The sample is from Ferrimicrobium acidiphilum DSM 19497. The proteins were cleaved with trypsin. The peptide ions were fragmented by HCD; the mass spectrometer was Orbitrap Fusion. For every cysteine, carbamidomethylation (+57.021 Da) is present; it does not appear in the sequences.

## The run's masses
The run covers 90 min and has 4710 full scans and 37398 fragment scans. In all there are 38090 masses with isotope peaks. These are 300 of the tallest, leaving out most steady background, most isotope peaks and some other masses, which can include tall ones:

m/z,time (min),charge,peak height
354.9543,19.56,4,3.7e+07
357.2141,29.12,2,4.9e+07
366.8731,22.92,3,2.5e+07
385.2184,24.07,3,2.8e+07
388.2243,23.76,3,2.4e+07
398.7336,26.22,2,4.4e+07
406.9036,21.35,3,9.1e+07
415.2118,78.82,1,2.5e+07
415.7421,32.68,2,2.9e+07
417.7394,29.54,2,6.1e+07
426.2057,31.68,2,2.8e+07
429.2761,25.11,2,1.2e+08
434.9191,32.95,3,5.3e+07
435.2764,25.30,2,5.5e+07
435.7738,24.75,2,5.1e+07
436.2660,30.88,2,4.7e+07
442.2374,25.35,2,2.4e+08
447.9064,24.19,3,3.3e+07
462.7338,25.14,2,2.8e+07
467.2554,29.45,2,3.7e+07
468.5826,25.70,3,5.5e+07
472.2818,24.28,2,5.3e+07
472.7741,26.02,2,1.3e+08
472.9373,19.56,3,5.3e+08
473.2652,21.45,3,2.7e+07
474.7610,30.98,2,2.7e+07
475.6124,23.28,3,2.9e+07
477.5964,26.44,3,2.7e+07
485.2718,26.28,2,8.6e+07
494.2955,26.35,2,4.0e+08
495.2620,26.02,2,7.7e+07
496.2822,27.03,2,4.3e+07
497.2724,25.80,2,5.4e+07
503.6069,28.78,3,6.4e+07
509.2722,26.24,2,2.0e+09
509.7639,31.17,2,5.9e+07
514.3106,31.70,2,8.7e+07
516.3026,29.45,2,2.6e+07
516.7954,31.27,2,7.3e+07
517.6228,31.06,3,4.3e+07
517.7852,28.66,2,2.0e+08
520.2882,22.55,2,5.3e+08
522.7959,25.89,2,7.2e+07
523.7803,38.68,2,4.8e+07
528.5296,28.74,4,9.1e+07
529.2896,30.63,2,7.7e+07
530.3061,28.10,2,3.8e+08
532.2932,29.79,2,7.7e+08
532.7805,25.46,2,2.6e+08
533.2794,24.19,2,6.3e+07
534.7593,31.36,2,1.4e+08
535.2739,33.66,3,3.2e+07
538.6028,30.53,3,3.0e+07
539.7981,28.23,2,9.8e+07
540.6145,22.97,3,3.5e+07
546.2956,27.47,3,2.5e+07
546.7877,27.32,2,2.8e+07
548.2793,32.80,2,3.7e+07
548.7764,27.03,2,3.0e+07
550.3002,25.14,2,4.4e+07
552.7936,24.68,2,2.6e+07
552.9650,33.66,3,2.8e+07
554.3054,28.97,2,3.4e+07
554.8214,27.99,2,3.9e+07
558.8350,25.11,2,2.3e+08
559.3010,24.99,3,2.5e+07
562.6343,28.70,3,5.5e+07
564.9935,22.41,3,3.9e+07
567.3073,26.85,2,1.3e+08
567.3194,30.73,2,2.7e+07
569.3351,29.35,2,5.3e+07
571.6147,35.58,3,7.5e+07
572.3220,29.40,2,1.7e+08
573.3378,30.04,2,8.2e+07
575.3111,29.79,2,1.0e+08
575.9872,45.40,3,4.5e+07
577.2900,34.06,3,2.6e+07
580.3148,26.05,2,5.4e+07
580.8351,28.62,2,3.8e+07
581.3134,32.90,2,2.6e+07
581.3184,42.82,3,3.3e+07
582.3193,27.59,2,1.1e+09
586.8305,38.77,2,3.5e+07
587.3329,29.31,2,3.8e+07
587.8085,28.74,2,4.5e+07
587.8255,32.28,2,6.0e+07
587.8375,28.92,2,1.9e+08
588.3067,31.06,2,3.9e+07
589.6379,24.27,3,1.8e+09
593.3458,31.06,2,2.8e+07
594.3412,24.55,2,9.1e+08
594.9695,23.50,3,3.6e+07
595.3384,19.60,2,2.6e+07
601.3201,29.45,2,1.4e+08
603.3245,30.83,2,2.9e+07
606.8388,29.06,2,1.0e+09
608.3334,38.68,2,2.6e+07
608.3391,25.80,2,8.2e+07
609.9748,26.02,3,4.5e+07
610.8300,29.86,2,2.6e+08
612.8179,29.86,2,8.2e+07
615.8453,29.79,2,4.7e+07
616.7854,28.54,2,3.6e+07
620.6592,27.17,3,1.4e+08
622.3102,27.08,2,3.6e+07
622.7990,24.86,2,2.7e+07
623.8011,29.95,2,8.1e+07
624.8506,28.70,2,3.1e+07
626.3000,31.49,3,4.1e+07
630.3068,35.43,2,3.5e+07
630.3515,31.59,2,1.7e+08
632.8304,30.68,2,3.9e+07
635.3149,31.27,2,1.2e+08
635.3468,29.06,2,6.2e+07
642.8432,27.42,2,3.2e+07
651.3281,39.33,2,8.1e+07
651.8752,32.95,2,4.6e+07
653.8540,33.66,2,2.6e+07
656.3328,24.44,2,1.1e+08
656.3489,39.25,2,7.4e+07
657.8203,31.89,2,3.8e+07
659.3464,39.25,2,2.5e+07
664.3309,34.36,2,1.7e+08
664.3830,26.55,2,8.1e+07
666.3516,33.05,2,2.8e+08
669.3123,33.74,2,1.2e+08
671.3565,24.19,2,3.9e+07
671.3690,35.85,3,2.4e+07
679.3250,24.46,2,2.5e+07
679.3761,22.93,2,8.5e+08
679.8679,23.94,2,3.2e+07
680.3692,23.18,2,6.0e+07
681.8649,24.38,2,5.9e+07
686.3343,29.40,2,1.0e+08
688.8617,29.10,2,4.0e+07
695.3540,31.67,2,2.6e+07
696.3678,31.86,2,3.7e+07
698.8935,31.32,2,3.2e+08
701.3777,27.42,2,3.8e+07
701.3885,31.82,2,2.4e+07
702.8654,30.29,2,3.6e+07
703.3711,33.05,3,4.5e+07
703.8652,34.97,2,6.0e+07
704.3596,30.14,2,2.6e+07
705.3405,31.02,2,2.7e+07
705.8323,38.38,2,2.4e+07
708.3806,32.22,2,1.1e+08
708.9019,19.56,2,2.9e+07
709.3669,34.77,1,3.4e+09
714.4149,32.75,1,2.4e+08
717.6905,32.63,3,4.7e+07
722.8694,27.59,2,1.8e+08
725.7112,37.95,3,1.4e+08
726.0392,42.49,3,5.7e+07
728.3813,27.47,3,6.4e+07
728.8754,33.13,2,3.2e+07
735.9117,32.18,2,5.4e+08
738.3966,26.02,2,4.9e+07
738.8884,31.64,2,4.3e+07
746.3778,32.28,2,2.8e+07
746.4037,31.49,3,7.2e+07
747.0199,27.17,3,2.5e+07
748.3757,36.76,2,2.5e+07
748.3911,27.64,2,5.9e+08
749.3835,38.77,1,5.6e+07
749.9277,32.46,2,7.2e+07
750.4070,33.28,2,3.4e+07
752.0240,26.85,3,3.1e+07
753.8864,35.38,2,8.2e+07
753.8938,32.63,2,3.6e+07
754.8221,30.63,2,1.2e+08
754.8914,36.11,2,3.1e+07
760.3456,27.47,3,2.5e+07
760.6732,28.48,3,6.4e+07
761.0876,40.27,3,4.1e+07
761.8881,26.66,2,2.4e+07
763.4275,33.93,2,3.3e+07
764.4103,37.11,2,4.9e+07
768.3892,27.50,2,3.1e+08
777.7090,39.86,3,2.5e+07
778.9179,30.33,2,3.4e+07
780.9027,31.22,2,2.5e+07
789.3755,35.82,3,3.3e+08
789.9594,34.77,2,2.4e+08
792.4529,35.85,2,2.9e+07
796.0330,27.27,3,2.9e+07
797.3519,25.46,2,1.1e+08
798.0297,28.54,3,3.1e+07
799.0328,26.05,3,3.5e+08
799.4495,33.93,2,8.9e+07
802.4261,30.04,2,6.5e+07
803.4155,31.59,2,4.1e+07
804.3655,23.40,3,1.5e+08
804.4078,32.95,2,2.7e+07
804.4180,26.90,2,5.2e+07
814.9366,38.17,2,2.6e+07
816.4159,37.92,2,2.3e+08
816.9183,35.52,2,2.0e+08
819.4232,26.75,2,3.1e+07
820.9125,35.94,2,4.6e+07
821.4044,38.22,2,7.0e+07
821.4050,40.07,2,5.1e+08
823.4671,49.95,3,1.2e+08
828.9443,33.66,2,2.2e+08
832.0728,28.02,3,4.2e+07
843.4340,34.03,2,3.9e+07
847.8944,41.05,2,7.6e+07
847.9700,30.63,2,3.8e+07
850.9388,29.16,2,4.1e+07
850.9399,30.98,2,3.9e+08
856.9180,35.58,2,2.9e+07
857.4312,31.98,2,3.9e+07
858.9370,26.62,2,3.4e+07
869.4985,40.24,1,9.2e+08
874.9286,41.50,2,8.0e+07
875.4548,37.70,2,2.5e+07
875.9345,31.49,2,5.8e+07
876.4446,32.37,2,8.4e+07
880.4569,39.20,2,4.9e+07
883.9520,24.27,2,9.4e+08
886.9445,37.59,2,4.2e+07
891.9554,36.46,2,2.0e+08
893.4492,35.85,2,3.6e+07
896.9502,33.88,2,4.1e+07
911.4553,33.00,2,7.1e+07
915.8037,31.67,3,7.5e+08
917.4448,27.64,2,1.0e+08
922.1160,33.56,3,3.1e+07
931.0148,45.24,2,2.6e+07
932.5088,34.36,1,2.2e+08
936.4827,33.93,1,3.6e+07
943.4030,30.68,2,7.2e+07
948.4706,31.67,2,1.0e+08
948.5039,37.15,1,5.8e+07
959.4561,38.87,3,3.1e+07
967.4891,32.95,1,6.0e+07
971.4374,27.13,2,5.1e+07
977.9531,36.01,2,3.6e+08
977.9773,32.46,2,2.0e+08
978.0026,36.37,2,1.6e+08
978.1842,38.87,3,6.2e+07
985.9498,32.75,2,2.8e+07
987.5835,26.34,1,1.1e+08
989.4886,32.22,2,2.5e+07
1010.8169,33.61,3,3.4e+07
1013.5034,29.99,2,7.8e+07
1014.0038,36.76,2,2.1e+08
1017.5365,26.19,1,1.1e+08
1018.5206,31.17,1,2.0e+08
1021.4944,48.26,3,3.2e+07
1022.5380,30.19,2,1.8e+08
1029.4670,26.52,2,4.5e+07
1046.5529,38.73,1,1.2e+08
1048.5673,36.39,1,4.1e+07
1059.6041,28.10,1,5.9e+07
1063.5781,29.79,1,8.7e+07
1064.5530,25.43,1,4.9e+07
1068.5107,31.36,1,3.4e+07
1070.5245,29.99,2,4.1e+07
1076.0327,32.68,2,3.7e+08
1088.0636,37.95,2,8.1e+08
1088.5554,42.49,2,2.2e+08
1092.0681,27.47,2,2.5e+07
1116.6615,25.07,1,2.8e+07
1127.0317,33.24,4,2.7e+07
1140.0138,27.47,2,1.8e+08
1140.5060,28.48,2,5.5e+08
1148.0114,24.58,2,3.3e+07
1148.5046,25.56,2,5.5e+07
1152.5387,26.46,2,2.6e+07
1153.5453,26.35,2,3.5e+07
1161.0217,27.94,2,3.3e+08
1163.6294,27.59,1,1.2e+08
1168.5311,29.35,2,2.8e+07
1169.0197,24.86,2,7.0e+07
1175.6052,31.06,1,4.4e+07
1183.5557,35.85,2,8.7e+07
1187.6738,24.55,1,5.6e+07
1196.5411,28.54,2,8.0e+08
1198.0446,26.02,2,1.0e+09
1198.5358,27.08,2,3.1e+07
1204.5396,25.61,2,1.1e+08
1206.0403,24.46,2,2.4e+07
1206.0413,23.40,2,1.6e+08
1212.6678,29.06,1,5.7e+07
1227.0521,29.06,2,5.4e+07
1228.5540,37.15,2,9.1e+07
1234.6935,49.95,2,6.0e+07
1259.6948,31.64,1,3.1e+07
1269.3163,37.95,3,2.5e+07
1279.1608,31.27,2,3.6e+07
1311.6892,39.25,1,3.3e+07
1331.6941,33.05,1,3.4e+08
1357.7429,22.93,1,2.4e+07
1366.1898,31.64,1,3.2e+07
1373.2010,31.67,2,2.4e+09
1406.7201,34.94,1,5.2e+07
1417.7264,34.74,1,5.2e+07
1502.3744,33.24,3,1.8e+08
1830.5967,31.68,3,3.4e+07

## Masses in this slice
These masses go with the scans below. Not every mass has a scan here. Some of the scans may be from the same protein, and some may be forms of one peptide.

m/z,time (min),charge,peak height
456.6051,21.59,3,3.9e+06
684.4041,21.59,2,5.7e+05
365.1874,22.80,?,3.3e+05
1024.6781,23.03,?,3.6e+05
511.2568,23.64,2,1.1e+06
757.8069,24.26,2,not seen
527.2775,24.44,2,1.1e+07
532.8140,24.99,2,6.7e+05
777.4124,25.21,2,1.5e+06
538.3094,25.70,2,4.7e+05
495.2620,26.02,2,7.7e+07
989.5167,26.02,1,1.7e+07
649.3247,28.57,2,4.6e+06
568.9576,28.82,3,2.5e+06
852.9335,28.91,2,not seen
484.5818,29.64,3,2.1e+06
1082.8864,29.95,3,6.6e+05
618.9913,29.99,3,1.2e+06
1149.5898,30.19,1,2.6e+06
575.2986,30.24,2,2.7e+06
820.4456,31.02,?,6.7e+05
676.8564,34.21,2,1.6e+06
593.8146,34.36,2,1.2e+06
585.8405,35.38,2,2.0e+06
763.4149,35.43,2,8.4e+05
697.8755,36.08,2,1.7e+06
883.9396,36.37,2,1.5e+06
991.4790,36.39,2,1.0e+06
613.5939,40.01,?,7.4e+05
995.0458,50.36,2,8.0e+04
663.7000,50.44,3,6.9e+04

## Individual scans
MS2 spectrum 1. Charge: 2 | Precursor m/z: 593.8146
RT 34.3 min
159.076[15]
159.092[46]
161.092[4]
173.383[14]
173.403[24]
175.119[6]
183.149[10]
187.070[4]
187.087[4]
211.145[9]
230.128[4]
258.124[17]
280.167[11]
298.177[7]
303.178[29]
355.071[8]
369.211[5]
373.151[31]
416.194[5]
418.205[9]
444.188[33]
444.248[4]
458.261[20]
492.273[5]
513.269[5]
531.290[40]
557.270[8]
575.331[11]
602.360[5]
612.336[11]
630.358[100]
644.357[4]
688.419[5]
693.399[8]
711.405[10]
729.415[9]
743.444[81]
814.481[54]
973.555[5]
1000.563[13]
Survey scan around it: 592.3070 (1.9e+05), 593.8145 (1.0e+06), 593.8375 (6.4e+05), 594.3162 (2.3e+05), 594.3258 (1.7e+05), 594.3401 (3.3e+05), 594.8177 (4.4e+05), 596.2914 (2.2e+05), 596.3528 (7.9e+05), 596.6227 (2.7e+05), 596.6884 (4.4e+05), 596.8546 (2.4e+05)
Match: GEWAIVIDGAR - 99%
Source protein: Ribosomal RNA small subunit methyltransferase I (rsmI, A0A0D8FXF7)
Fragment matches: 159.076 = a2 | 159.092 = imm(W) | 175.119 = y1 | 187.070 = b2 | 230.128 = internal-WA-CO | 258.124 = internal-WA | 303.178 = y3 | 373.151 = b3 | 416.194 = a4 | 418.205 = y4 | 444.188 = b4 | 492.273 = y9-NH3^2+ | 531.290 = y5 | 557.270 = b5 | 630.358 = y6 | 743.444 = y7 | 814.481 = y8 | 1000.563 = y9

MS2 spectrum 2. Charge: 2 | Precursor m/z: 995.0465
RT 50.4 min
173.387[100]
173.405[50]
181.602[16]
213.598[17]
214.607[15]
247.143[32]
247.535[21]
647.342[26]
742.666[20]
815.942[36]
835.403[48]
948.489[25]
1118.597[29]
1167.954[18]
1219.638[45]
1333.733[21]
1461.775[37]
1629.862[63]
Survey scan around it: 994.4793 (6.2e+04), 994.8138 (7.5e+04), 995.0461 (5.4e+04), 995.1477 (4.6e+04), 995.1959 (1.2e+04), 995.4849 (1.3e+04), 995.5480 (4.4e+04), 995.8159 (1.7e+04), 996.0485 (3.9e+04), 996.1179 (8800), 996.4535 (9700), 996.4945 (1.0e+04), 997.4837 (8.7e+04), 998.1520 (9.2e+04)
Match: FVIPAELTGLLATMGQATR - 90%
Source protein: Modulator of FtsH protease HflC (hflC, A0A0D8FW60)
Fragment matches: 247.143 = b2 | 835.403 = y8 | 948.489 = y9 | 1118.597 = y11 | 1219.638 = y12 | 1461.775 = y14 | 1629.862 = y16

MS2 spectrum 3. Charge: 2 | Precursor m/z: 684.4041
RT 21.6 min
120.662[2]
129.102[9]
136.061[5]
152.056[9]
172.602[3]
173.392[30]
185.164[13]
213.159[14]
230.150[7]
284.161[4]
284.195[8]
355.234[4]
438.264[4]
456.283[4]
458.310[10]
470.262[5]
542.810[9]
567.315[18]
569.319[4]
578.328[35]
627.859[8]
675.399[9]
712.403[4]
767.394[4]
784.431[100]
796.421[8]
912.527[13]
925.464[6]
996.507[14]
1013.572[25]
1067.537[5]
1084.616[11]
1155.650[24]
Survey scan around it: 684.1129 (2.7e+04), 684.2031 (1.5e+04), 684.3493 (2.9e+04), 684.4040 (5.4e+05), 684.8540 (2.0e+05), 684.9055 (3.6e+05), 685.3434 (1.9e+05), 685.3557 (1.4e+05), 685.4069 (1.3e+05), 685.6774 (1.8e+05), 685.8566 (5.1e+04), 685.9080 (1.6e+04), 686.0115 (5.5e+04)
Match: LVAATKPNDIVAR - 99%
Source protein: Cyclic di-GMP phosphodiesterase Gmr (gmr5, A0A0D8FU03)
Fragment matches: 185.164 = a2 | 213.159 = b2 | 230.150 = internal-TK | 284.195 = b3 | 355.234 = b4 | 456.283 = b5 | 458.310 = y4 | 542.810 = y10^2+ | 569.319 = y11-H2O^2+ | 578.328 = y11^2+ | 627.859 = y12^2+ | 675.399 = precursor-H2O^2+ | 784.431 = y7 | 912.527 = y8 | 1013.572 = y9 | 1084.616 = y10 | 1155.650 = y11
Apparently also in the isolation window: TSIAAEASAPPPEK [z=2] - 470.262 = y4 | 567.315 = y5 | 796.421 = y8 | 925.464 = y9 | 996.507 = b11 | 1067.537 = y11

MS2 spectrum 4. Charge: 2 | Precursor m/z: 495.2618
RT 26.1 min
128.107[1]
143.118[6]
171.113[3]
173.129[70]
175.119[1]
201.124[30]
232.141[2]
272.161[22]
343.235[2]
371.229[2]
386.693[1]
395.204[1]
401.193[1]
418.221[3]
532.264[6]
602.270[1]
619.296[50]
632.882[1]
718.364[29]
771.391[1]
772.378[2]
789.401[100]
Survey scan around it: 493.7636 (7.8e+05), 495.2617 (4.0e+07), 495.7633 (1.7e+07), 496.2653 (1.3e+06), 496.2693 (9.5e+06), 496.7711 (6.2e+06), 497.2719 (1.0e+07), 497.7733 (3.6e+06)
Match: SIAVSNWGR - 99%
Source protein: Oligopeptide-binding protein AppA (appA2, A0A0D8FSY8)
Fragment matches: 143.118 = internal-AV-CO | 171.113 = internal-AV | 173.129 = a2 | 175.119 = y1 | 201.124 = b2 | 232.141 = y2 | 272.161 = b3 | 343.235 = a4 | 371.229 = b4 | 386.693 = y7-NH3^2+ | 395.204 = y7^2+ | 401.193 = y3-NH3 | 418.221 = y3 | 532.264 = y4 | 602.270 = y5-NH3 | 619.296 = y5 | 718.364 = y6 | 771.391 = y7-H2O | 772.378 = y7-NH3 | 789.401 = y7

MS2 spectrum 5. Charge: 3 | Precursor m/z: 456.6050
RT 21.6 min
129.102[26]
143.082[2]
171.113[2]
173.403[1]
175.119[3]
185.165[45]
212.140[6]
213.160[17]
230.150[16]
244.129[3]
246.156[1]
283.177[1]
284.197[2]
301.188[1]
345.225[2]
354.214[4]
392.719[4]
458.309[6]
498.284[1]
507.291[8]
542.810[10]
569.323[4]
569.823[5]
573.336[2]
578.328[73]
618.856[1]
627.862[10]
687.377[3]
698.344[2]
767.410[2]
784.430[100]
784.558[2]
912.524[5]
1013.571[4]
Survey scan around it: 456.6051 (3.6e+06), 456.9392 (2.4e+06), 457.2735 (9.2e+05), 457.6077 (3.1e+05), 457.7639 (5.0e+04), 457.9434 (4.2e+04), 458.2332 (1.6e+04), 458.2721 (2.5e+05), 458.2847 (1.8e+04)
The same neutral mass as scan 3, in a different charge state and at about the same time. Shared peaks include scan 3's b3, y4, y7, y8, y9, y10^2+, y11^2+ and y12^2+.
Match: LVAATKPNDIVAR - 99%
Source protein: Cyclic di-GMP phosphodiesterase Gmr (gmr5, A0A0D8FU03)
Fragment matches: 143.082 = internal-AA | 171.113 = internal-VA | 175.119 = y1 | 185.165 = a2 | 212.140 = internal-TK-H2O | 213.160 = b2 | 230.150 = internal-TK | 244.129 = internal-AAT | 246.156 = y2 | 283.177 = internal-ATK-H2O | 284.197 = b3 | 301.188 = internal-ATK | 345.225 = y3 | 392.719 = y7^2+ | 458.309 = y4 | 498.284 = y9-H2O^2+ | 507.291 = y9^2+ | 542.810 = y10^2+ | 569.323 = y11-H2O^2+ | 569.823 = y11-H2O^2+ isotope | 573.336 = y5 | 578.328 = y11^2+ | 618.856 = y12-H2O^2+ | 627.862 = y12^2+ | 687.377 = y6 | 767.410 = y7-NH3 | 784.430 = y7 | 912.524 = y8 | 1013.571 = y9

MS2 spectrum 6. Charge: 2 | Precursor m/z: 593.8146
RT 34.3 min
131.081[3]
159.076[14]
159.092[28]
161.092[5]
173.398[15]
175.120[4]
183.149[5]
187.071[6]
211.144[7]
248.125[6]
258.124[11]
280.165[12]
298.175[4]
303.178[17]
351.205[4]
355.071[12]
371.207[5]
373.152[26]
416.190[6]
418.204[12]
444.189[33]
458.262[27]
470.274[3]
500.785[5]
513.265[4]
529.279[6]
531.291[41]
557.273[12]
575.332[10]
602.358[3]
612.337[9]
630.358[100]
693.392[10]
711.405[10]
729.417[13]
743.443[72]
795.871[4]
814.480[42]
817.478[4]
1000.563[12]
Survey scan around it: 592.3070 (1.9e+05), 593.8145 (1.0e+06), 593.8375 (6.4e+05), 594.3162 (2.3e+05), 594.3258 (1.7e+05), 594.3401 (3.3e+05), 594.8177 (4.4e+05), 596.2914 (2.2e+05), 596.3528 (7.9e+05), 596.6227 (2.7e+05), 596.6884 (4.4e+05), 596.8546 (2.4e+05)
The same precursor as scan 1 and at about the same time. Recurring here: scan 1's y1, y3, y4, y5, y6, y7, y8 and y9.
Match: GEWAIVIDGAR - 99%
Source protein: Ribosomal RNA small subunit methyltransferase I (rsmI, A0A0D8FXF7)
Fragment matches: 159.076 = a2 | 159.092 = imm(W) | 175.120 = y1 | 187.071 = b2 | 258.124 = internal-WA | 303.178 = y3 | 371.207 = internal-WAI | 373.152 = b3 | 416.190 = a4 | 418.204 = y4 | 444.189 = b4 | 470.274 = internal-WAIV | 500.785 = y9^2+ | 529.279 = a5 | 531.291 = y5 | 557.273 = b5 | 630.358 = y6 | 743.443 = y7 | 814.480 = y8 | 1000.563 = y9

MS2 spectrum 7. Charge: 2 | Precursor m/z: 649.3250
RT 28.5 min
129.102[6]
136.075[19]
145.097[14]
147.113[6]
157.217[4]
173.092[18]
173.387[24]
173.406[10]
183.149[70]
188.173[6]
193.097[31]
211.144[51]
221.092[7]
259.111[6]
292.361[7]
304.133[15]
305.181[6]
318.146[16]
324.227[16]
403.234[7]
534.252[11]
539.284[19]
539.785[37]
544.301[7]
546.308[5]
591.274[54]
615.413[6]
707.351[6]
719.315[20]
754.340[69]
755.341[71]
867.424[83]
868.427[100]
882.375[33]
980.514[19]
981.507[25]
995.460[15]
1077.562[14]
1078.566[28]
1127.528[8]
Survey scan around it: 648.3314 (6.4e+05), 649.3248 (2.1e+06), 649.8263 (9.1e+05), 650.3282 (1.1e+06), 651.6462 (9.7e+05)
Match: GYPILYGGGDSAK - 99%
Source protein: DUF7507 domain-containing protein (FEAC_09300, A0A0D8FVB6)
Fragment matches: 129.102 = y1-H2O | 136.075 = imm(Y) | 147.113 = y1 | 193.097 = a2 | 221.092 = b2 | 305.181 = y3 | 318.146 = b3 | 324.227 = internal-PIL | 534.252 = y6 | 539.284 = y11^2+ | 591.274 = y7 | 754.340 = y8 | 867.424 = y9 | 980.514 = y10 | 1077.562 = y11

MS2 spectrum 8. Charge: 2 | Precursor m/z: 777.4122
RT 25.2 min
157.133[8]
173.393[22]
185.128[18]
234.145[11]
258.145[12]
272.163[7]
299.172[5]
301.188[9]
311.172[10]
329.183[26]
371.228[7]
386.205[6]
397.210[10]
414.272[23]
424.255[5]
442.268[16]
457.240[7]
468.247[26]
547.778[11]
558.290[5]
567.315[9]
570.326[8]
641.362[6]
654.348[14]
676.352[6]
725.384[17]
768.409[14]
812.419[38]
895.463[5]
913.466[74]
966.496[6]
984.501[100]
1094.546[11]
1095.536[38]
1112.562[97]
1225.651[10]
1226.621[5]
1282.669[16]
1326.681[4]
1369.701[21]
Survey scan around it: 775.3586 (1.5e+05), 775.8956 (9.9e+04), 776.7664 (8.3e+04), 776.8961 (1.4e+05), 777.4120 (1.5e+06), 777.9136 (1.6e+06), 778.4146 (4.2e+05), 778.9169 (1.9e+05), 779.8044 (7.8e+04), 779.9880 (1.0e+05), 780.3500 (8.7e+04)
Match: LASGIQATSASVAYSK - 99%
Source protein: Uncharacterized protein (FEAC_13820, A0A0D8FUC7)
Fragment matches: 157.133 = a2 | 185.128 = b2 | 234.145 = y2 | 258.145 = internal-SGI | 272.163 = b3 | 299.172 = internal-GIQ | 301.188 = a4 | 311.172 = b4-H2O | 329.183 = b4 | 386.205 = internal-SGIQ | 397.210 = y3 | 414.272 = a5 | 424.255 = b5-H2O | 442.268 = b5 | 457.240 = y9^2+ | 468.247 = y4 | 547.778 = y11-H2O^2+ | 567.315 = y5 | 570.326 = b6 | 641.362 = b7 | 654.348 = y6 | 676.352 = y14-H2O^2+ | 725.384 = y7 | 768.409 = precursor-H2O^2+ | 812.419 = y8 | 895.463 = y9-H2O | 913.466 = y9 | 966.496 = y10-H2O | 984.501 = y10 | 1094.546 = y11-H2O | 1095.536 = y11-NH3 | 1112.562 = y11 | 1225.651 = y12 | 1282.669 = y13 | 1369.701 = y14

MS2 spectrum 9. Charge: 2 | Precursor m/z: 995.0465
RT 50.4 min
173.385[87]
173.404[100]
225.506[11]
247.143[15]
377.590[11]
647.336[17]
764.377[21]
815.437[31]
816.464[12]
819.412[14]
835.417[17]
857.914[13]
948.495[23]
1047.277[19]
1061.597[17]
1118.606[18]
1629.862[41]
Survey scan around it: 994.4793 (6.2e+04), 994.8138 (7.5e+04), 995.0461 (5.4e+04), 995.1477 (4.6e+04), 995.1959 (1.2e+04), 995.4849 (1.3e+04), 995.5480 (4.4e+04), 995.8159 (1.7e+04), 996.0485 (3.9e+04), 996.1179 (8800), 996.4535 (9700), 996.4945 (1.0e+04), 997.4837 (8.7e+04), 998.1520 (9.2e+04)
Same precursor as scan 2 and at about the same time. The peaks in common include scan 2's b2, y8, y9, y11 and y16.
Match: FVIPAELTGLLATMGQATR - 90%
Source protein: Modulator of FtsH protease HflC (hflC, A0A0D8FW60)
Fragment matches: 247.143 = b2 | 764.377 = y7 | 815.437 = y16^2+ | 835.417 = y8 | 948.495 = y9 | 1061.597 = y10 | 1118.606 = y11 | 1629.862 = y16

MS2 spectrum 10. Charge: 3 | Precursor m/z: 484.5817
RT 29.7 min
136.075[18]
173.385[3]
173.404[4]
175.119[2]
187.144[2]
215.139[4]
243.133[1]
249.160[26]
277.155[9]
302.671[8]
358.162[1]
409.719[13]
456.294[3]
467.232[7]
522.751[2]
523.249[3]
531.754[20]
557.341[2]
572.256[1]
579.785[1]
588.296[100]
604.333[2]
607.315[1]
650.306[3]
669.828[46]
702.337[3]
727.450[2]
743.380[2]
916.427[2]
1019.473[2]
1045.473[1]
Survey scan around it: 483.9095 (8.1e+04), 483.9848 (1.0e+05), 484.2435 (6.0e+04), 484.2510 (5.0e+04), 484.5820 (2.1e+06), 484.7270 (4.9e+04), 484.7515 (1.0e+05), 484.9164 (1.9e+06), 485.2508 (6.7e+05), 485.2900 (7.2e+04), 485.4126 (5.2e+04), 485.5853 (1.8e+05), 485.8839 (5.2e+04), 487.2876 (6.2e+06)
Match: LYLEDVDLCRR - 99%
Source protein: N-acetylglucosaminyl-diphospho-decaprenol L-rhamnosyltransferase (wbbL2, A0A0D8FXV2)
Fragment matches: 136.075 = imm(Y) | 175.119 = y1 | 215.139 = internal-LE-CO | 243.133 = internal-LE | 249.160 = a2 | 277.155 = b2 | 302.671 = y4^2+ | 358.162 = internal-LED | 409.719 = y6^2+ | 467.232 = y7^2+ | 522.751 = y8-H2O^2+ | 523.249 = y8-H2O^2+ isotope | 531.754 = y8^2+ | 579.785 = y9-NH3^2+ | 588.296 = y9^2+ | 604.333 = y4 | 669.828 = y10^2+ | 702.337 = y5-NH3 | 916.427 = y7-NH3 | 1045.473 = y8-NH3

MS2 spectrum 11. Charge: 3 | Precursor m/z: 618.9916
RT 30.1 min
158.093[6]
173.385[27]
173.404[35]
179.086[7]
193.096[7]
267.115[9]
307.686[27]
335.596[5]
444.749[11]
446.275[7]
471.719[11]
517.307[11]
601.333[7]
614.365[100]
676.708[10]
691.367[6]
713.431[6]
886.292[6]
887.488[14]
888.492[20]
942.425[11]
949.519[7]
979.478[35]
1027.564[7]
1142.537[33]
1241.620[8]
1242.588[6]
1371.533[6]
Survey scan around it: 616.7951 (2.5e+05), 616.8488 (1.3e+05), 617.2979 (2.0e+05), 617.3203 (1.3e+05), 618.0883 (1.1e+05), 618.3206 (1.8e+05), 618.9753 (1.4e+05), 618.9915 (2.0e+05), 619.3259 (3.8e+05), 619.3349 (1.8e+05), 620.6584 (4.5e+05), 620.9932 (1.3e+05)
Match: GYLSSKEDVYVPASLAR - 90%
Source protein: Transcription termination factor Rho (rho, A0A0D8FWA6)
Fragment matches: 158.093 = y1-NH3 | 193.096 = a2 | 307.686 = y6^2+ | 446.275 = y4 | 517.307 = y5 | 614.365 = y6 | 713.431 = y7 | 979.478 = b9 | 1142.537 = b10 | 1241.620 = b11

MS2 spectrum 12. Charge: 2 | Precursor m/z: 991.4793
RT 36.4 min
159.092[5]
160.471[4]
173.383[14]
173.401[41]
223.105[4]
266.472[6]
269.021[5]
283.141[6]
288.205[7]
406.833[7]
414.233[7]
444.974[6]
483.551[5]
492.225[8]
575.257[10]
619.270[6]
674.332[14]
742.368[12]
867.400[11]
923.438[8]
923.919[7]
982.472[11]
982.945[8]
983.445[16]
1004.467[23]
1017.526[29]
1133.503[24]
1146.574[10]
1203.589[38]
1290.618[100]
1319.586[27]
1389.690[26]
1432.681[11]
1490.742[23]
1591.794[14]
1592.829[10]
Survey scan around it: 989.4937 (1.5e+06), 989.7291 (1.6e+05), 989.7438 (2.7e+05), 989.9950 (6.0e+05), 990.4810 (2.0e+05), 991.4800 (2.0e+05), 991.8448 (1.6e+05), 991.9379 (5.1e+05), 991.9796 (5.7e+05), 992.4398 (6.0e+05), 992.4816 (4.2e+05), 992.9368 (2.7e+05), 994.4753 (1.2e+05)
Match: FGWTTVSGEGSEEEVVLR - 90%
Source protein: Thymidylate kinase (tmk, A0A0D8FV34)
Fragment matches: 159.092 = imm(W) | 288.205 = y2 | 492.225 = b4 | 575.257 = b5-H2O | 674.332 = b6-H2O | 982.472 = precursor-H2O^2+ | 1017.526 = y9 | 1146.574 = y10 | 1203.589 = y11 | 1290.618 = y12 | 1389.690 = y13 | 1490.742 = y14 | 1591.794 = y15
Apparently also in the isolation window: SYGNELWEFDEHGLMR [z=2] - 742.368 = y6 | 1004.467 = y8 | 1133.503 = y9 | 1319.586 = y10 | 1432.681 = y11

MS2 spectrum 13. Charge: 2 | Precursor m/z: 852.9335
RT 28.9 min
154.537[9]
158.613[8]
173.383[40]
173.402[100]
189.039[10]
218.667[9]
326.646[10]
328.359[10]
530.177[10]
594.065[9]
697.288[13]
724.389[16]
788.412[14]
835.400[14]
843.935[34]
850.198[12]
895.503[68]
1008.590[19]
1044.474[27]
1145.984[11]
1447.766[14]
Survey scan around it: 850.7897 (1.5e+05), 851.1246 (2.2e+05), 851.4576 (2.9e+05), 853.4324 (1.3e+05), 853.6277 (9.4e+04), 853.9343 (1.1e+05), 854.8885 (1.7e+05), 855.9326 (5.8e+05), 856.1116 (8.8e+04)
Match: EQYFEIPHQTAITK - 90%
Source protein: Modulator of FtsH protease HflC (hflC, A0A0D8FW60)
Fragment matches: 697.288 = b5 | 724.389 = y12^2+ | 788.412 = y13^2+ | 843.935 = precursor-H2O^2+ | 895.503 = y8 | 1008.590 = y9 | 1044.474 = b8 | 1447.766 = y12

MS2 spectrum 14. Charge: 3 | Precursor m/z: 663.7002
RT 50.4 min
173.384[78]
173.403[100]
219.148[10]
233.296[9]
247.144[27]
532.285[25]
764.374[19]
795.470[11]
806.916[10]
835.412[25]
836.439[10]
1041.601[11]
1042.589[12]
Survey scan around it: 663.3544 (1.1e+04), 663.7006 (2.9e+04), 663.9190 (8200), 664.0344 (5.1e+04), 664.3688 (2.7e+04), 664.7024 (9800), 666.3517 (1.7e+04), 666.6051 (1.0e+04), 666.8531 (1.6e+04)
Same neutral mass as scan 9, at another charge and at about the same time. The peaks in common include that scan's b2, y7 and y8.
Match: FVIPAELTGLLATMGQATR - 90%
Source protein: Modulator of FtsH protease HflC (hflC, A0A0D8FW60)
Fragment matches: 219.148 = a2 | 247.144 = b2 | 532.285 = y5 | 764.374 = y7 | 806.916 = y16-NH3^2+ | 835.412 = y8 | 1041.601 = b10

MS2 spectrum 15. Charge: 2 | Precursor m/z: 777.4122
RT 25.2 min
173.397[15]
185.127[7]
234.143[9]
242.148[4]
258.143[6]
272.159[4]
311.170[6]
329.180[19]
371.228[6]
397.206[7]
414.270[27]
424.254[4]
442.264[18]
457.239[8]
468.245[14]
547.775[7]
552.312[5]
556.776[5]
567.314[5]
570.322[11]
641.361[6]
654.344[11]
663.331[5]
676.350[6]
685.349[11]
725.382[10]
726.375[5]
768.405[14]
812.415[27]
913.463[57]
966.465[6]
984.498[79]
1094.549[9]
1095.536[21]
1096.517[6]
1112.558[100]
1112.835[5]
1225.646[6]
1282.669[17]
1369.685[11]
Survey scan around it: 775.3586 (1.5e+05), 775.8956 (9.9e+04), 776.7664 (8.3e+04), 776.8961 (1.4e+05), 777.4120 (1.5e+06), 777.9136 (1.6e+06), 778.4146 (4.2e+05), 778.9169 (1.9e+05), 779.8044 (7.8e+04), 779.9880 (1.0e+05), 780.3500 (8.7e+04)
Same precursor as scan 8 and at about the same time. Shared peaks include scan 8's y8, y9, y9^2+, y10, y11, y12, y13 and y14.
Match: LASGIQATSASVAYSK - 99%
Source protein: Uncharacterized protein (FEAC_13820, A0A0D8FUC7)
Fragment matches: 185.127 = b2 | 234.143 = y2 | 242.148 = internal-IQ | 258.143 = internal-SGI | 272.159 = b3 | 311.170 = b4-H2O | 329.180 = b4 | 397.206 = y3 | 414.270 = a5 | 424.254 = b5-H2O | 442.264 = b5 | 457.239 = y9^2+ | 468.245 = y4 | 547.775 = y11-H2O^2+ | 552.312 = b6-H2O | 556.776 = y11^2+ | 567.314 = y5 | 570.322 = b6 | 641.361 = b7 | 654.344 = y6 | 676.350 = y14-H2O^2+ | 685.349 = y14^2+ | 725.382 = y7 | 768.405 = precursor-H2O^2+ | 812.415 = y8 | 913.463 = y9 | 984.498 = y10 | 1094.549 = y11-H2O | 1095.536 = y11-NH3 | 1112.558 = y11 | 1225.646 = y12 | 1282.669 = y13 | 1369.685 = y14

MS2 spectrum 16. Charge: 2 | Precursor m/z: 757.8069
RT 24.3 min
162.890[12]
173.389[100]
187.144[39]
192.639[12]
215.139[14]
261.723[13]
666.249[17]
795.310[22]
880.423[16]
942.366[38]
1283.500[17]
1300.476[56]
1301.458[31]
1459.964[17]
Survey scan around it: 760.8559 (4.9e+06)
Match: TIDNEFESDECR - 90%
Source protein: Anti-sigma factor RshA (rshA, A0A0D8FVJ3)
Fragment matches: 187.144 = a2 | 215.139 = b2 | 666.249 = y5 | 942.366 = y7 | 1300.476 = y10

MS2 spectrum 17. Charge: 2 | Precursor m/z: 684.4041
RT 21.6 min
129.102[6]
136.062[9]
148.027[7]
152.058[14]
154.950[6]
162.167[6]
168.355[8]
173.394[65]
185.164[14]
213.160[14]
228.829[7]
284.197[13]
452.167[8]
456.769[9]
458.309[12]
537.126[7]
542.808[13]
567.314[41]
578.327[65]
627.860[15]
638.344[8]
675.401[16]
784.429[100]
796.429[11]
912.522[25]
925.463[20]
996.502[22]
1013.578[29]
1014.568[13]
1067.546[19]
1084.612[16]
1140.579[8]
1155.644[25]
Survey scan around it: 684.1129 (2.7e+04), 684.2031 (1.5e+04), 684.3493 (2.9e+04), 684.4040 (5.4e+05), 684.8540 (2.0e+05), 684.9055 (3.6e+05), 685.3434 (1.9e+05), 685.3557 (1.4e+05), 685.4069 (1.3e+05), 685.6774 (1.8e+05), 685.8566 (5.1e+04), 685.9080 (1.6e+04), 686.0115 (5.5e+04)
The same precursor as scan 3 and at about the same time. The peaks in common include scan 3's y7, y8, y9, y10, y10^2+, y11, y11^2+ and y12^2+.
Match: LVAATKPNDIVAR - 99%
Source protein: Cyclic di-GMP phosphodiesterase Gmr (gmr5, A0A0D8FU03)
Fragment matches: 185.164 = a2 | 213.160 = b2 | 284.197 = b3 | 456.769 = y8^2+ | 458.309 = y4 | 542.808 = y10^2+ | 578.327 = y11^2+ | 627.860 = y12^2+ | 675.401 = precursor-H2O^2+ | 784.429 = y7 | 912.522 = y8 | 1013.578 = y9 | 1084.612 = y10 | 1155.644 = y11

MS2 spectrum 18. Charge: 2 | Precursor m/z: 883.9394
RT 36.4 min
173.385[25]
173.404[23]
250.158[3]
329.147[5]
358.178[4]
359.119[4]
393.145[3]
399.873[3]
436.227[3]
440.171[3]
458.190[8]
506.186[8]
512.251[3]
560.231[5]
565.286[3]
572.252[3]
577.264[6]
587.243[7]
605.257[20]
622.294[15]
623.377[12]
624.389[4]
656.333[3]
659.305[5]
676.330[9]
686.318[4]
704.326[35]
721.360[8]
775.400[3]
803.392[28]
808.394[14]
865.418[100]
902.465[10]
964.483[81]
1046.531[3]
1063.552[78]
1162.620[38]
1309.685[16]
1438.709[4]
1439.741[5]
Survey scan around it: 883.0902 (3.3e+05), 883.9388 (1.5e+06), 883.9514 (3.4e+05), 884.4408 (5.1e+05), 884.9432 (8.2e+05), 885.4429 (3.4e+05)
Match: VGGDEFVVVGSVGENFR - 99%
Source protein: Cyclic di-GMP phosphodiesterase Gmr (gmr5, A0A0D8FU03)
Fragment matches: 329.147 = b4 | 359.119 = internal-GGDE | 436.227 = y3 | 440.171 = b5-H2O | 458.190 = b5 | 577.264 = a6 | 587.243 = b6-H2O | 605.257 = b6 | 622.294 = y5 | 676.330 = a7 | 686.318 = b7-H2O | 704.326 = b7 | 721.360 = y6 | 775.400 = a8 | 803.392 = b8 | 808.394 = y7 | 865.418 = y8 | 902.465 = b9 | 964.483 = y9 | 1063.552 = y10 | 1162.620 = y11 | 1309.685 = y12 | 1438.709 = y13

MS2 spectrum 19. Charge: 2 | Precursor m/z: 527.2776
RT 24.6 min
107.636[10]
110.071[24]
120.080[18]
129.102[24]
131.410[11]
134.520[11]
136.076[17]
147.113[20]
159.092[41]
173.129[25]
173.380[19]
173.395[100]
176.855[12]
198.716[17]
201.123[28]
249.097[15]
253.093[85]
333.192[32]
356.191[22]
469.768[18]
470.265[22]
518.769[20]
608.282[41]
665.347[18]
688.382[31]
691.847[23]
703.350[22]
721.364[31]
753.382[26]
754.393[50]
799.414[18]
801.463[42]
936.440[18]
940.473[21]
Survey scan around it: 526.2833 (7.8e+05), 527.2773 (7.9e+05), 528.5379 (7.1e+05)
Match: DHLNQIWK - 99%
Source protein: Transcription termination factor Rho (rho, A0A0D8FWA6)
Fragment matches: 110.071 = imm(H) | 129.102 = y1-H2O | 147.113 = y1 | 159.092 = imm(W) | 253.093 = b2 | 333.192 = y2 | 356.191 = internal-LNQ | 469.768 = y7^2+ | 518.769 = precursor-NH3^2+ | 608.282 = b5 | 688.382 = y5 | 703.350 = b6-H2O | 721.364 = b6 | 801.463 = y6

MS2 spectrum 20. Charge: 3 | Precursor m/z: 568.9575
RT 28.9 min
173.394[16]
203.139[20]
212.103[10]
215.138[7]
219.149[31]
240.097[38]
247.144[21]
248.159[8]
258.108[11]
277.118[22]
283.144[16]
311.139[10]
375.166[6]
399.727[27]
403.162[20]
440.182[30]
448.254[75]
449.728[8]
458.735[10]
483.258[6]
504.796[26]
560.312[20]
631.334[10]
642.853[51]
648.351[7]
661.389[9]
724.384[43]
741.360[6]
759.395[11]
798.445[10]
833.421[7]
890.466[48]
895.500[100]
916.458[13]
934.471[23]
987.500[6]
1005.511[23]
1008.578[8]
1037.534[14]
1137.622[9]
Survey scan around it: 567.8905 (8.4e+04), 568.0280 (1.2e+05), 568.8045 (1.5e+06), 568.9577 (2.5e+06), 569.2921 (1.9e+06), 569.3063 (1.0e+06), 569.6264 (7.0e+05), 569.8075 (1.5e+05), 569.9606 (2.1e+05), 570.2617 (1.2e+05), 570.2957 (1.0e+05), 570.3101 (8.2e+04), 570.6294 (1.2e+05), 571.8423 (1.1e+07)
The same neutral mass as scan 13, at another charge and at about the same time. Shared peaks include scan 13's y8, y9 and y12^2+.
Match: EQYFEIPHQTAITK - 99%
Source protein: Modulator of FtsH protease HflC (hflC, A0A0D8FW60)
Fragment matches: 215.138 = internal-IT | 240.097 = b2-H2O | 248.159 = y2 | 258.108 = b2 | 277.118 = internal-FE | 283.144 = internal-YF-CO | 311.139 = internal-YF | 399.727 = y7^2+ | 403.162 = b3-H2O | 440.182 = internal-YFE | 448.254 = y8^2+ | 483.258 = y12^3+ | 504.796 = y9^2+ | 560.312 = y10-H2O^2+ | 642.853 = y11^2+ | 648.351 = internal-PHQTAI | 661.389 = y6 | 724.384 = y12^2+ | 798.445 = y7 | 895.500 = y8 | 1008.578 = y9 | 1137.622 = y10

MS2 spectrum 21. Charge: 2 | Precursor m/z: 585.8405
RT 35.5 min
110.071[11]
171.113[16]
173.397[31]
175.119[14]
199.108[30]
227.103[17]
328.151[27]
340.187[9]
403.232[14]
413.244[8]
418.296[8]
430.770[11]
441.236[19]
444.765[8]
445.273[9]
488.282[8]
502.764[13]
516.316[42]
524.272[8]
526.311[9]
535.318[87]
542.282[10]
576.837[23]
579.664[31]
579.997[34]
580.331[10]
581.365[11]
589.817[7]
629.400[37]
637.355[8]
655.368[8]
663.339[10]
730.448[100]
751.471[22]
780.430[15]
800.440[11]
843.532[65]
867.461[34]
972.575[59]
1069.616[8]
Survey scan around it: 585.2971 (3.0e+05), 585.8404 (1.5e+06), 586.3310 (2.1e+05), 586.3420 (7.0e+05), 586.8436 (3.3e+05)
Match: TPELTIILDR - 99%
Source protein: Thymidylate kinase (tmk, A0A0D8FV34)
Fragment matches: 171.113 = a2 | 175.119 = y1 | 199.108 = b2 | 227.103 = internal-PE | 328.151 = b3 | 340.187 = internal-PEL | 403.232 = y3 | 413.244 = a4 | 441.236 = b4 | 516.316 = y4 | 524.272 = b5-H2O | 526.311 = y9-H2O^2+ | 535.318 = y9^2+ | 542.282 = b5 | 576.837 = precursor-H2O^2+ | 629.400 = y5 | 637.355 = b6-H2O | 655.368 = b6 | 730.448 = y6 | 843.532 = y7 | 972.575 = y8

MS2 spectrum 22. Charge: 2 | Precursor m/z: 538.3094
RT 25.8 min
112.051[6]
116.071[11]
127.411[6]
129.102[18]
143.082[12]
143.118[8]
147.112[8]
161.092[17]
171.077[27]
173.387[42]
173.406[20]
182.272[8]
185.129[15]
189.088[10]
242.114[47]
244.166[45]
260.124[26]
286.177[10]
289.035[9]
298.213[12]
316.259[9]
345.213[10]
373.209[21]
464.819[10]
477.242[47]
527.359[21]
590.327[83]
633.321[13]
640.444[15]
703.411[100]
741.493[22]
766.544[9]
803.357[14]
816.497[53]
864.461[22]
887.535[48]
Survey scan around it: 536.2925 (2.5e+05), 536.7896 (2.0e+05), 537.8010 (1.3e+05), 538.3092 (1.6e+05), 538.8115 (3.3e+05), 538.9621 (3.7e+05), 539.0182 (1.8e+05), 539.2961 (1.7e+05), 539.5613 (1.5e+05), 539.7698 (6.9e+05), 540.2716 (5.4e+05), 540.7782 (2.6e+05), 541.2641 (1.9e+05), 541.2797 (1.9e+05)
Match: STALLINTSR - 99%
Source protein: Glycerate dehydrogenase (hprA, A0A0D8FSG9)
Fragment matches: 161.092 = a2 | 171.077 = b2-H2O | 185.129 = internal-AL | 189.088 = b2 | 242.114 = b3-H2O | 260.124 = b3 | 286.177 = internal-TAL | 298.213 = internal-ALL | 345.213 = a4 | 373.209 = b4 | 477.242 = y4 | 590.327 = y5 | 703.411 = y6 | 816.497 = y7 | 887.535 = y8
Apparently also in the isolation window: SKSEEGANATLALVPK [z=3] - 147.112 = y1 | 244.166 = y2 | 527.359 = y5 | 640.444 = y6 | 741.493 = y7 | 803.357 = b8

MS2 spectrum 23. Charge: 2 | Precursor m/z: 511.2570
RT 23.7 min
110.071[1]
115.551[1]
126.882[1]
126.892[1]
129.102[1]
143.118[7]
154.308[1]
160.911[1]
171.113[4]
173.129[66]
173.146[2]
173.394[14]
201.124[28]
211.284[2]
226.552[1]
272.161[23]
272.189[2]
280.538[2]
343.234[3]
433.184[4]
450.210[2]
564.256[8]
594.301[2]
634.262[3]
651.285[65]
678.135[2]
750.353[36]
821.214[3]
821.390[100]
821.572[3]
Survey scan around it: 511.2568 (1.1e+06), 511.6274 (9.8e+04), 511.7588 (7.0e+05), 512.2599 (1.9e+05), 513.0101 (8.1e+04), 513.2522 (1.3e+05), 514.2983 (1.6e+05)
Against scan 4, this peptide measures about 31.99 Da heavier. The peaks in common include that scan's b2 and b3. Shifted by that mass: that scan's y3 to 450.210, y4 to 564.256, y5 to 651.285, y6 to 750.353, y7 to 821.390.
Match: SIAVSNW[+31.9898]GR - 85%; none of these - 15%
Source protein: Oligopeptide-binding protein AppA (appA2, A0A0D8FSY8)
Fragment matches: 143.118 = internal-AV-CO | 171.113 = internal-AV | 173.129 = a2 | 201.124 = b2 | 272.161 = b3 | 433.184 = y3-NH3 | 450.210 = y3 | 564.256 = y4 | 634.262 = y5-NH3 | 651.285 = y5 | 750.353 = y6 | 821.390 = y7

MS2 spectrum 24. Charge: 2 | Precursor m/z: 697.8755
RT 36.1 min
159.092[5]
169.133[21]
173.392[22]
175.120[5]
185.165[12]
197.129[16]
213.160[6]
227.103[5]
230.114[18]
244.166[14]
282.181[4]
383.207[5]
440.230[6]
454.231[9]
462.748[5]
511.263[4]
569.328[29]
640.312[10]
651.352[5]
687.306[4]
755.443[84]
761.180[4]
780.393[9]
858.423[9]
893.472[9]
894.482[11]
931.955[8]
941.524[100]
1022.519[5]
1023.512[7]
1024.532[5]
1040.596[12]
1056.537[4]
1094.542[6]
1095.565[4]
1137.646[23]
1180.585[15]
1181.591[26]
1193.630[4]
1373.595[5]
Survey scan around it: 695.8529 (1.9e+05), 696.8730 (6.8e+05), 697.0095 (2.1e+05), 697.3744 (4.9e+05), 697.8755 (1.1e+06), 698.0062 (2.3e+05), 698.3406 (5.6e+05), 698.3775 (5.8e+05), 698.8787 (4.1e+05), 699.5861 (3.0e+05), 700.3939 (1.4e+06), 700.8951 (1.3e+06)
Match: AGEPVWGPEILAR - 90%
Source protein: Uncharacterized protein (FEAC_28350, A0A0D8FQ51)
Fragment matches: 159.092 = imm(W) | 169.133 = internal-PV-CO | 175.120 = y1 | 197.129 = internal-PV | 227.103 = internal-EP | 230.114 = a3 | 383.207 = internal-PVW | 440.230 = internal-PVWG | 454.231 = b5 | 462.748 = y8-NH3^2+ | 569.328 = y10^2+ | 640.312 = b6 | 755.443 = y7 | 941.524 = y8 | 1040.596 = y9 | 1137.646 = y10
Apparently also in the isolation window: VLSAEIEALYER [z=2] - 213.160 = b2 | 651.352 = y5 | 780.393 = y6 | 893.472 = y7 | 1022.519 = y8 | 1180.585 = y10

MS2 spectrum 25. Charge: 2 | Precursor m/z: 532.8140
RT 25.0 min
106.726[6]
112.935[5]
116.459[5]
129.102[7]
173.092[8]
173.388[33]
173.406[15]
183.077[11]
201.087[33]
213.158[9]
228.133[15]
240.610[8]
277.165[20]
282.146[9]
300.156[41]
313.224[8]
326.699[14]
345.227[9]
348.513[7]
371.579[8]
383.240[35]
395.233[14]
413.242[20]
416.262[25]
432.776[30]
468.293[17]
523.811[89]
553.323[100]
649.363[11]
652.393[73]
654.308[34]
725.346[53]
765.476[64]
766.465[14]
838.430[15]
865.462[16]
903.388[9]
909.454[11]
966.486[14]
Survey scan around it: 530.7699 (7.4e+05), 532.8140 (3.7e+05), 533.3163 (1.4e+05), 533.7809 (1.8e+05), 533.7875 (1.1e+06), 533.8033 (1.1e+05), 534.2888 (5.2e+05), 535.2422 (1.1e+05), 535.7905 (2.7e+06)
Match: EAVLVHALGR - 99%
Source protein: FO synthase (mqnC, A0A0D8FX60)
Fragment matches: 173.092 = a2 | 183.077 = b2-H2O | 201.087 = b2 | 213.158 = internal-VL | 277.165 = y5^2+ | 282.146 = b3-H2O | 300.156 = b3 | 326.699 = y6^2+ | 345.227 = y3 | 383.240 = y7^2+ | 395.233 = b4-H2O | 413.242 = b4 | 416.262 = y4 | 432.776 = y8^2+ | 468.293 = y9^2+ | 523.811 = precursor-H2O^2+ | 553.323 = y5 | 649.363 = b6 | 652.393 = y6 | 765.476 = y7
Apparently also in the isolation window: VGAIAGCYVR [z=2] - 228.133 = b3 | 654.308 = y5 | 725.346 = y6 | 838.430 = y7 | 966.486 = y9

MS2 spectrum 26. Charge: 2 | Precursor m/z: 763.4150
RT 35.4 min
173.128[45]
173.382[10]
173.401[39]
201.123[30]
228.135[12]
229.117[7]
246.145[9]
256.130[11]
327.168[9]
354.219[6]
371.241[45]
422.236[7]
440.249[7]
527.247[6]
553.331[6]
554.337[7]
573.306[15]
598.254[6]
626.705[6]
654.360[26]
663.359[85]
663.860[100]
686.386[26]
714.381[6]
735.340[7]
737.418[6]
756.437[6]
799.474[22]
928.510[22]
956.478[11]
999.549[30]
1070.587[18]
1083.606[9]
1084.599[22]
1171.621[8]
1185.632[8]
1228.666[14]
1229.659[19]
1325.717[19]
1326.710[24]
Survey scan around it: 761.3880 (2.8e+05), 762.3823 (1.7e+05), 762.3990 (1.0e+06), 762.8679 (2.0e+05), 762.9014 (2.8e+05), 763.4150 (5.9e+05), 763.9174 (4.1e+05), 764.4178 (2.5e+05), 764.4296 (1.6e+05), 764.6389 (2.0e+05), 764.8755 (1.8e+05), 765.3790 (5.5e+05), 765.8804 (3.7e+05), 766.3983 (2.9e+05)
Match: SLPGTAAEILSDPVR - 99%
Source protein: FO synthase (mqnC, A0A0D8FX60)
Fragment matches: 173.128 = a2 | 201.123 = b2 | 256.130 = internal-PGT | 327.168 = internal-PGTA | 354.219 = y3-NH3 | 371.241 = y3 | 527.247 = internal-PGTAAE | 573.306 = y5 | 654.360 = y13-H2O^2+ | 663.359 = y13^2+ | 663.860 = y13^2+ isotope | 686.386 = y6 | 799.474 = y7 | 928.510 = y8 | 999.549 = y9 | 1070.587 = y10 | 1171.621 = y11 | 1228.666 = y12 | 1229.659 = y12 isotope | 1325.717 = y13 | 1326.710 = y13 isotope

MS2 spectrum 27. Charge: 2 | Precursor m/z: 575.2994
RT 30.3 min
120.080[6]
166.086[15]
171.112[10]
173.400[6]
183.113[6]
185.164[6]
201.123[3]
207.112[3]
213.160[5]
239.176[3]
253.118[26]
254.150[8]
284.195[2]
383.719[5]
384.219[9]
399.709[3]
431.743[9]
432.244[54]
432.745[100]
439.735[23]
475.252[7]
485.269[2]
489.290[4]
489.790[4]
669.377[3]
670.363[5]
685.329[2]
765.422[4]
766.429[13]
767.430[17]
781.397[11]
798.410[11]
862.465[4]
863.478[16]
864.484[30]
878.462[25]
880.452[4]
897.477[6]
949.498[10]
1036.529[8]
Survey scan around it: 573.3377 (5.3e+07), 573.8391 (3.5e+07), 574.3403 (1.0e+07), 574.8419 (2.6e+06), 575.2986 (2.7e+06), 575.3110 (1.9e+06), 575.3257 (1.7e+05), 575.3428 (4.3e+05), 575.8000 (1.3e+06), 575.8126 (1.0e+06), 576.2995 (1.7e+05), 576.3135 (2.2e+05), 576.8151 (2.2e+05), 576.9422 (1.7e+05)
Match: LVNSAGQQVSF - 99%
Source protein: Oligopeptide-binding protein AppA (appA2, A0A0D8FSY8)
Fragment matches: 120.080 = imm(F) | 166.086 = y1 | 185.164 = a2 | 213.160 = b2 | 253.118 = y2 | 485.269 = b5 | 798.410 = b8 | 880.452 = b9-NH3 | 897.477 = b9

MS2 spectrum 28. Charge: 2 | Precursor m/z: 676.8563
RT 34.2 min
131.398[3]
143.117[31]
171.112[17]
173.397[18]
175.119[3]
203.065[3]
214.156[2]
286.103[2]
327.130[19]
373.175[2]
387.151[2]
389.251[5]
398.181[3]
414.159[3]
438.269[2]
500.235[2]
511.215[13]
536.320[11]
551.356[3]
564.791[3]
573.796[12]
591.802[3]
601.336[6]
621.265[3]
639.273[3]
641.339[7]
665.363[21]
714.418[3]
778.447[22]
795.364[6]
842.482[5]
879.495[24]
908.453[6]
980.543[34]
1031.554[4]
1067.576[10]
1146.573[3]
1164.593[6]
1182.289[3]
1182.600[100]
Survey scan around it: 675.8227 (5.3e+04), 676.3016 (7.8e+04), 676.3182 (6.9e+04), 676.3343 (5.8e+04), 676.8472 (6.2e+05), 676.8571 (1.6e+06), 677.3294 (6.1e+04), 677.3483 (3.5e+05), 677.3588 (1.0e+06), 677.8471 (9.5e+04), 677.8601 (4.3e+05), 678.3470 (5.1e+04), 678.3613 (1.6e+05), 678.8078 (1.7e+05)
Match: AVN[+0.9840]STTLEFTLR - 99%
Source protein: Oligopeptide-binding protein AppA (appA2, A0A0D8FSY8)
Fragment matches: 143.117 = a2 | 171.112 = b2 | 175.119 = y1 | 203.065 = internal-N[+0.9840]S | 373.175 = b4 | 389.251 = y3 | 536.320 = y4 | 591.802 = y10^2+ | 641.339 = y11^2+ | 665.363 = y5 | 778.447 = y6 | 879.495 = y7 | 980.543 = y8 | 1067.576 = y9 | 1164.593 = y10-H2O | 1182.600 = y10

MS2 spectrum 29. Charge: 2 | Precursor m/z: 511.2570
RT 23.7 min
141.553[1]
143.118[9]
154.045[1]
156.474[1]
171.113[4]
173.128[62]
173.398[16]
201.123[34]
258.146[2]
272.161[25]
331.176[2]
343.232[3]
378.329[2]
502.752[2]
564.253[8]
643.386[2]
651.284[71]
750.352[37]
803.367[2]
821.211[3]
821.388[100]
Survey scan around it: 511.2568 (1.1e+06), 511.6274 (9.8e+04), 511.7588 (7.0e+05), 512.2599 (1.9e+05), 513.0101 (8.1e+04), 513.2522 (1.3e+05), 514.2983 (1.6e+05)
The same precursor as scan 23 and at about the same time. The peaks in common include that scan's b2, b3, y4, y5, y6 and y7.
Match: SIAVSNW[+31.9898]GR - 85%; none of these - 15%
Source protein: Oligopeptide-binding protein AppA (appA2, A0A0D8FSY8)
Fragment matches: 143.118 = internal-AV-CO | 171.113 = internal-AV | 173.128 = a2 | 201.123 = b2 | 258.146 = internal-AVS | 272.161 = b3 | 564.253 = y4 | 651.284 = y5 | 750.352 = y6 | 821.388 = y7

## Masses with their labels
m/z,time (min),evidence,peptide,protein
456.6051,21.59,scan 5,LVAATKPNDIVAR,gmr5
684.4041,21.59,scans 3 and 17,LVAATKPNDIVAR,gmr5
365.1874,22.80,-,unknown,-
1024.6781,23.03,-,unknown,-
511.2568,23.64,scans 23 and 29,SIAVSNW[+31.9898]GR,appA2
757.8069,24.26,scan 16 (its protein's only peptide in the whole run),TIDNEFESDECR,rshA (rests on one peptide)
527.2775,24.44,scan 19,DHLNQIWK,rho
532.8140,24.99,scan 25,EAVLVHALGR,mqnC
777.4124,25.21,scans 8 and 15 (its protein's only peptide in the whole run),LASGIQATSASVAYSK,Uncharacterized protein (A0A0D8FUC7) (rests on one peptide)
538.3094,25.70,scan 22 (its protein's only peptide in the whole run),STALLINTSR,hprA (rests on one peptide)
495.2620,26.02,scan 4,SIAVSNWGR,appA2
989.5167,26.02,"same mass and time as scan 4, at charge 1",SIAVSNWGR,appA2
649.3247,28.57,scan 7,GYPILYGGGDSAK,DUF7507 domain-containing protein (A0A0D8FVB6)
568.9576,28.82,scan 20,EQYFEIPHQTAITK,hflC
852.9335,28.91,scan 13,EQYFEIPHQTAITK,hflC
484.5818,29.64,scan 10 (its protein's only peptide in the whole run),LYLEDVDLCRR,wbbL2 (rests on one peptide)
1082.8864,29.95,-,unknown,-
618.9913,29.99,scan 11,GYLSSKEDVYVPASLAR,rho
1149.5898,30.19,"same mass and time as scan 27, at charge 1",LVNSAGQQVSF,appA2
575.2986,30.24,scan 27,LVNSAGQQVSF,appA2
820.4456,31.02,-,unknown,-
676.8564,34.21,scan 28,AVN[+0.9840]STTLEFTLR,appA2
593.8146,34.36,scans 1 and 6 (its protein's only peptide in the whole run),GEWAIVIDGAR,rsmI (rests on one peptide)
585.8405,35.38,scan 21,TPELTIILDR,tmk
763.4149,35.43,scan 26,SLPGTAAEILSDPVR,mqnC
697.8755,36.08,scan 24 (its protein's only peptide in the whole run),AGEPVWGPEILAR,Uncharacterized protein (A0A0D8FQ51) (rests on one peptide)
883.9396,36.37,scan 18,VGGDEFVVVGSVGENFR,gmr5
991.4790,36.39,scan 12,FGWTTVSGEGSEEEVVLR,tmk
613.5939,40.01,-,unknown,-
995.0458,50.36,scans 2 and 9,FVIPAELTGLLATMGQATR,hflC
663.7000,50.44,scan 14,FVIPAELTGLLATMGQATR,hflC

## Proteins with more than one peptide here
- Scans 2, 9, 13, 14 and 20: 2 peptides of Modulator of FtsH protease HflC (hflC, A0A0D8FW60). These scans cover residues 65-78 and 276-294 of its 326 residues.
- Scans 3, 5, 17 and 18: 2 peptides of Cyclic di-GMP phosphodiesterase Gmr (gmr5, A0A0D8FU03). These scans cover residues 437-466 of its 769 residues.
- Scans 4, 23, 27, 28 and 29: 3 peptides of Oligopeptide-binding protein AppA (appA2, A0A0D8FSY8). These scans cover residues 106-117, 381-391 and 470-478 of its 564 residues.
- Scans 11 and 19: 2 peptides of Transcription termination factor Rho (rho, A0A0D8FWA6). These scans cover residues 242-258 and 545-552 of its 596 residues.
- Scans 12 and 21: 2 peptides of Thymidylate kinase (tmk, A0A0D8FV34). These scans cover residues 116-125 and 160-177 of its 189 residues.
- Scans 25 and 26: 2 peptides of FO synthase (mqnC, A0A0D8FX60). These scans cover residues 559-573 and 661-670 of its 768 residues.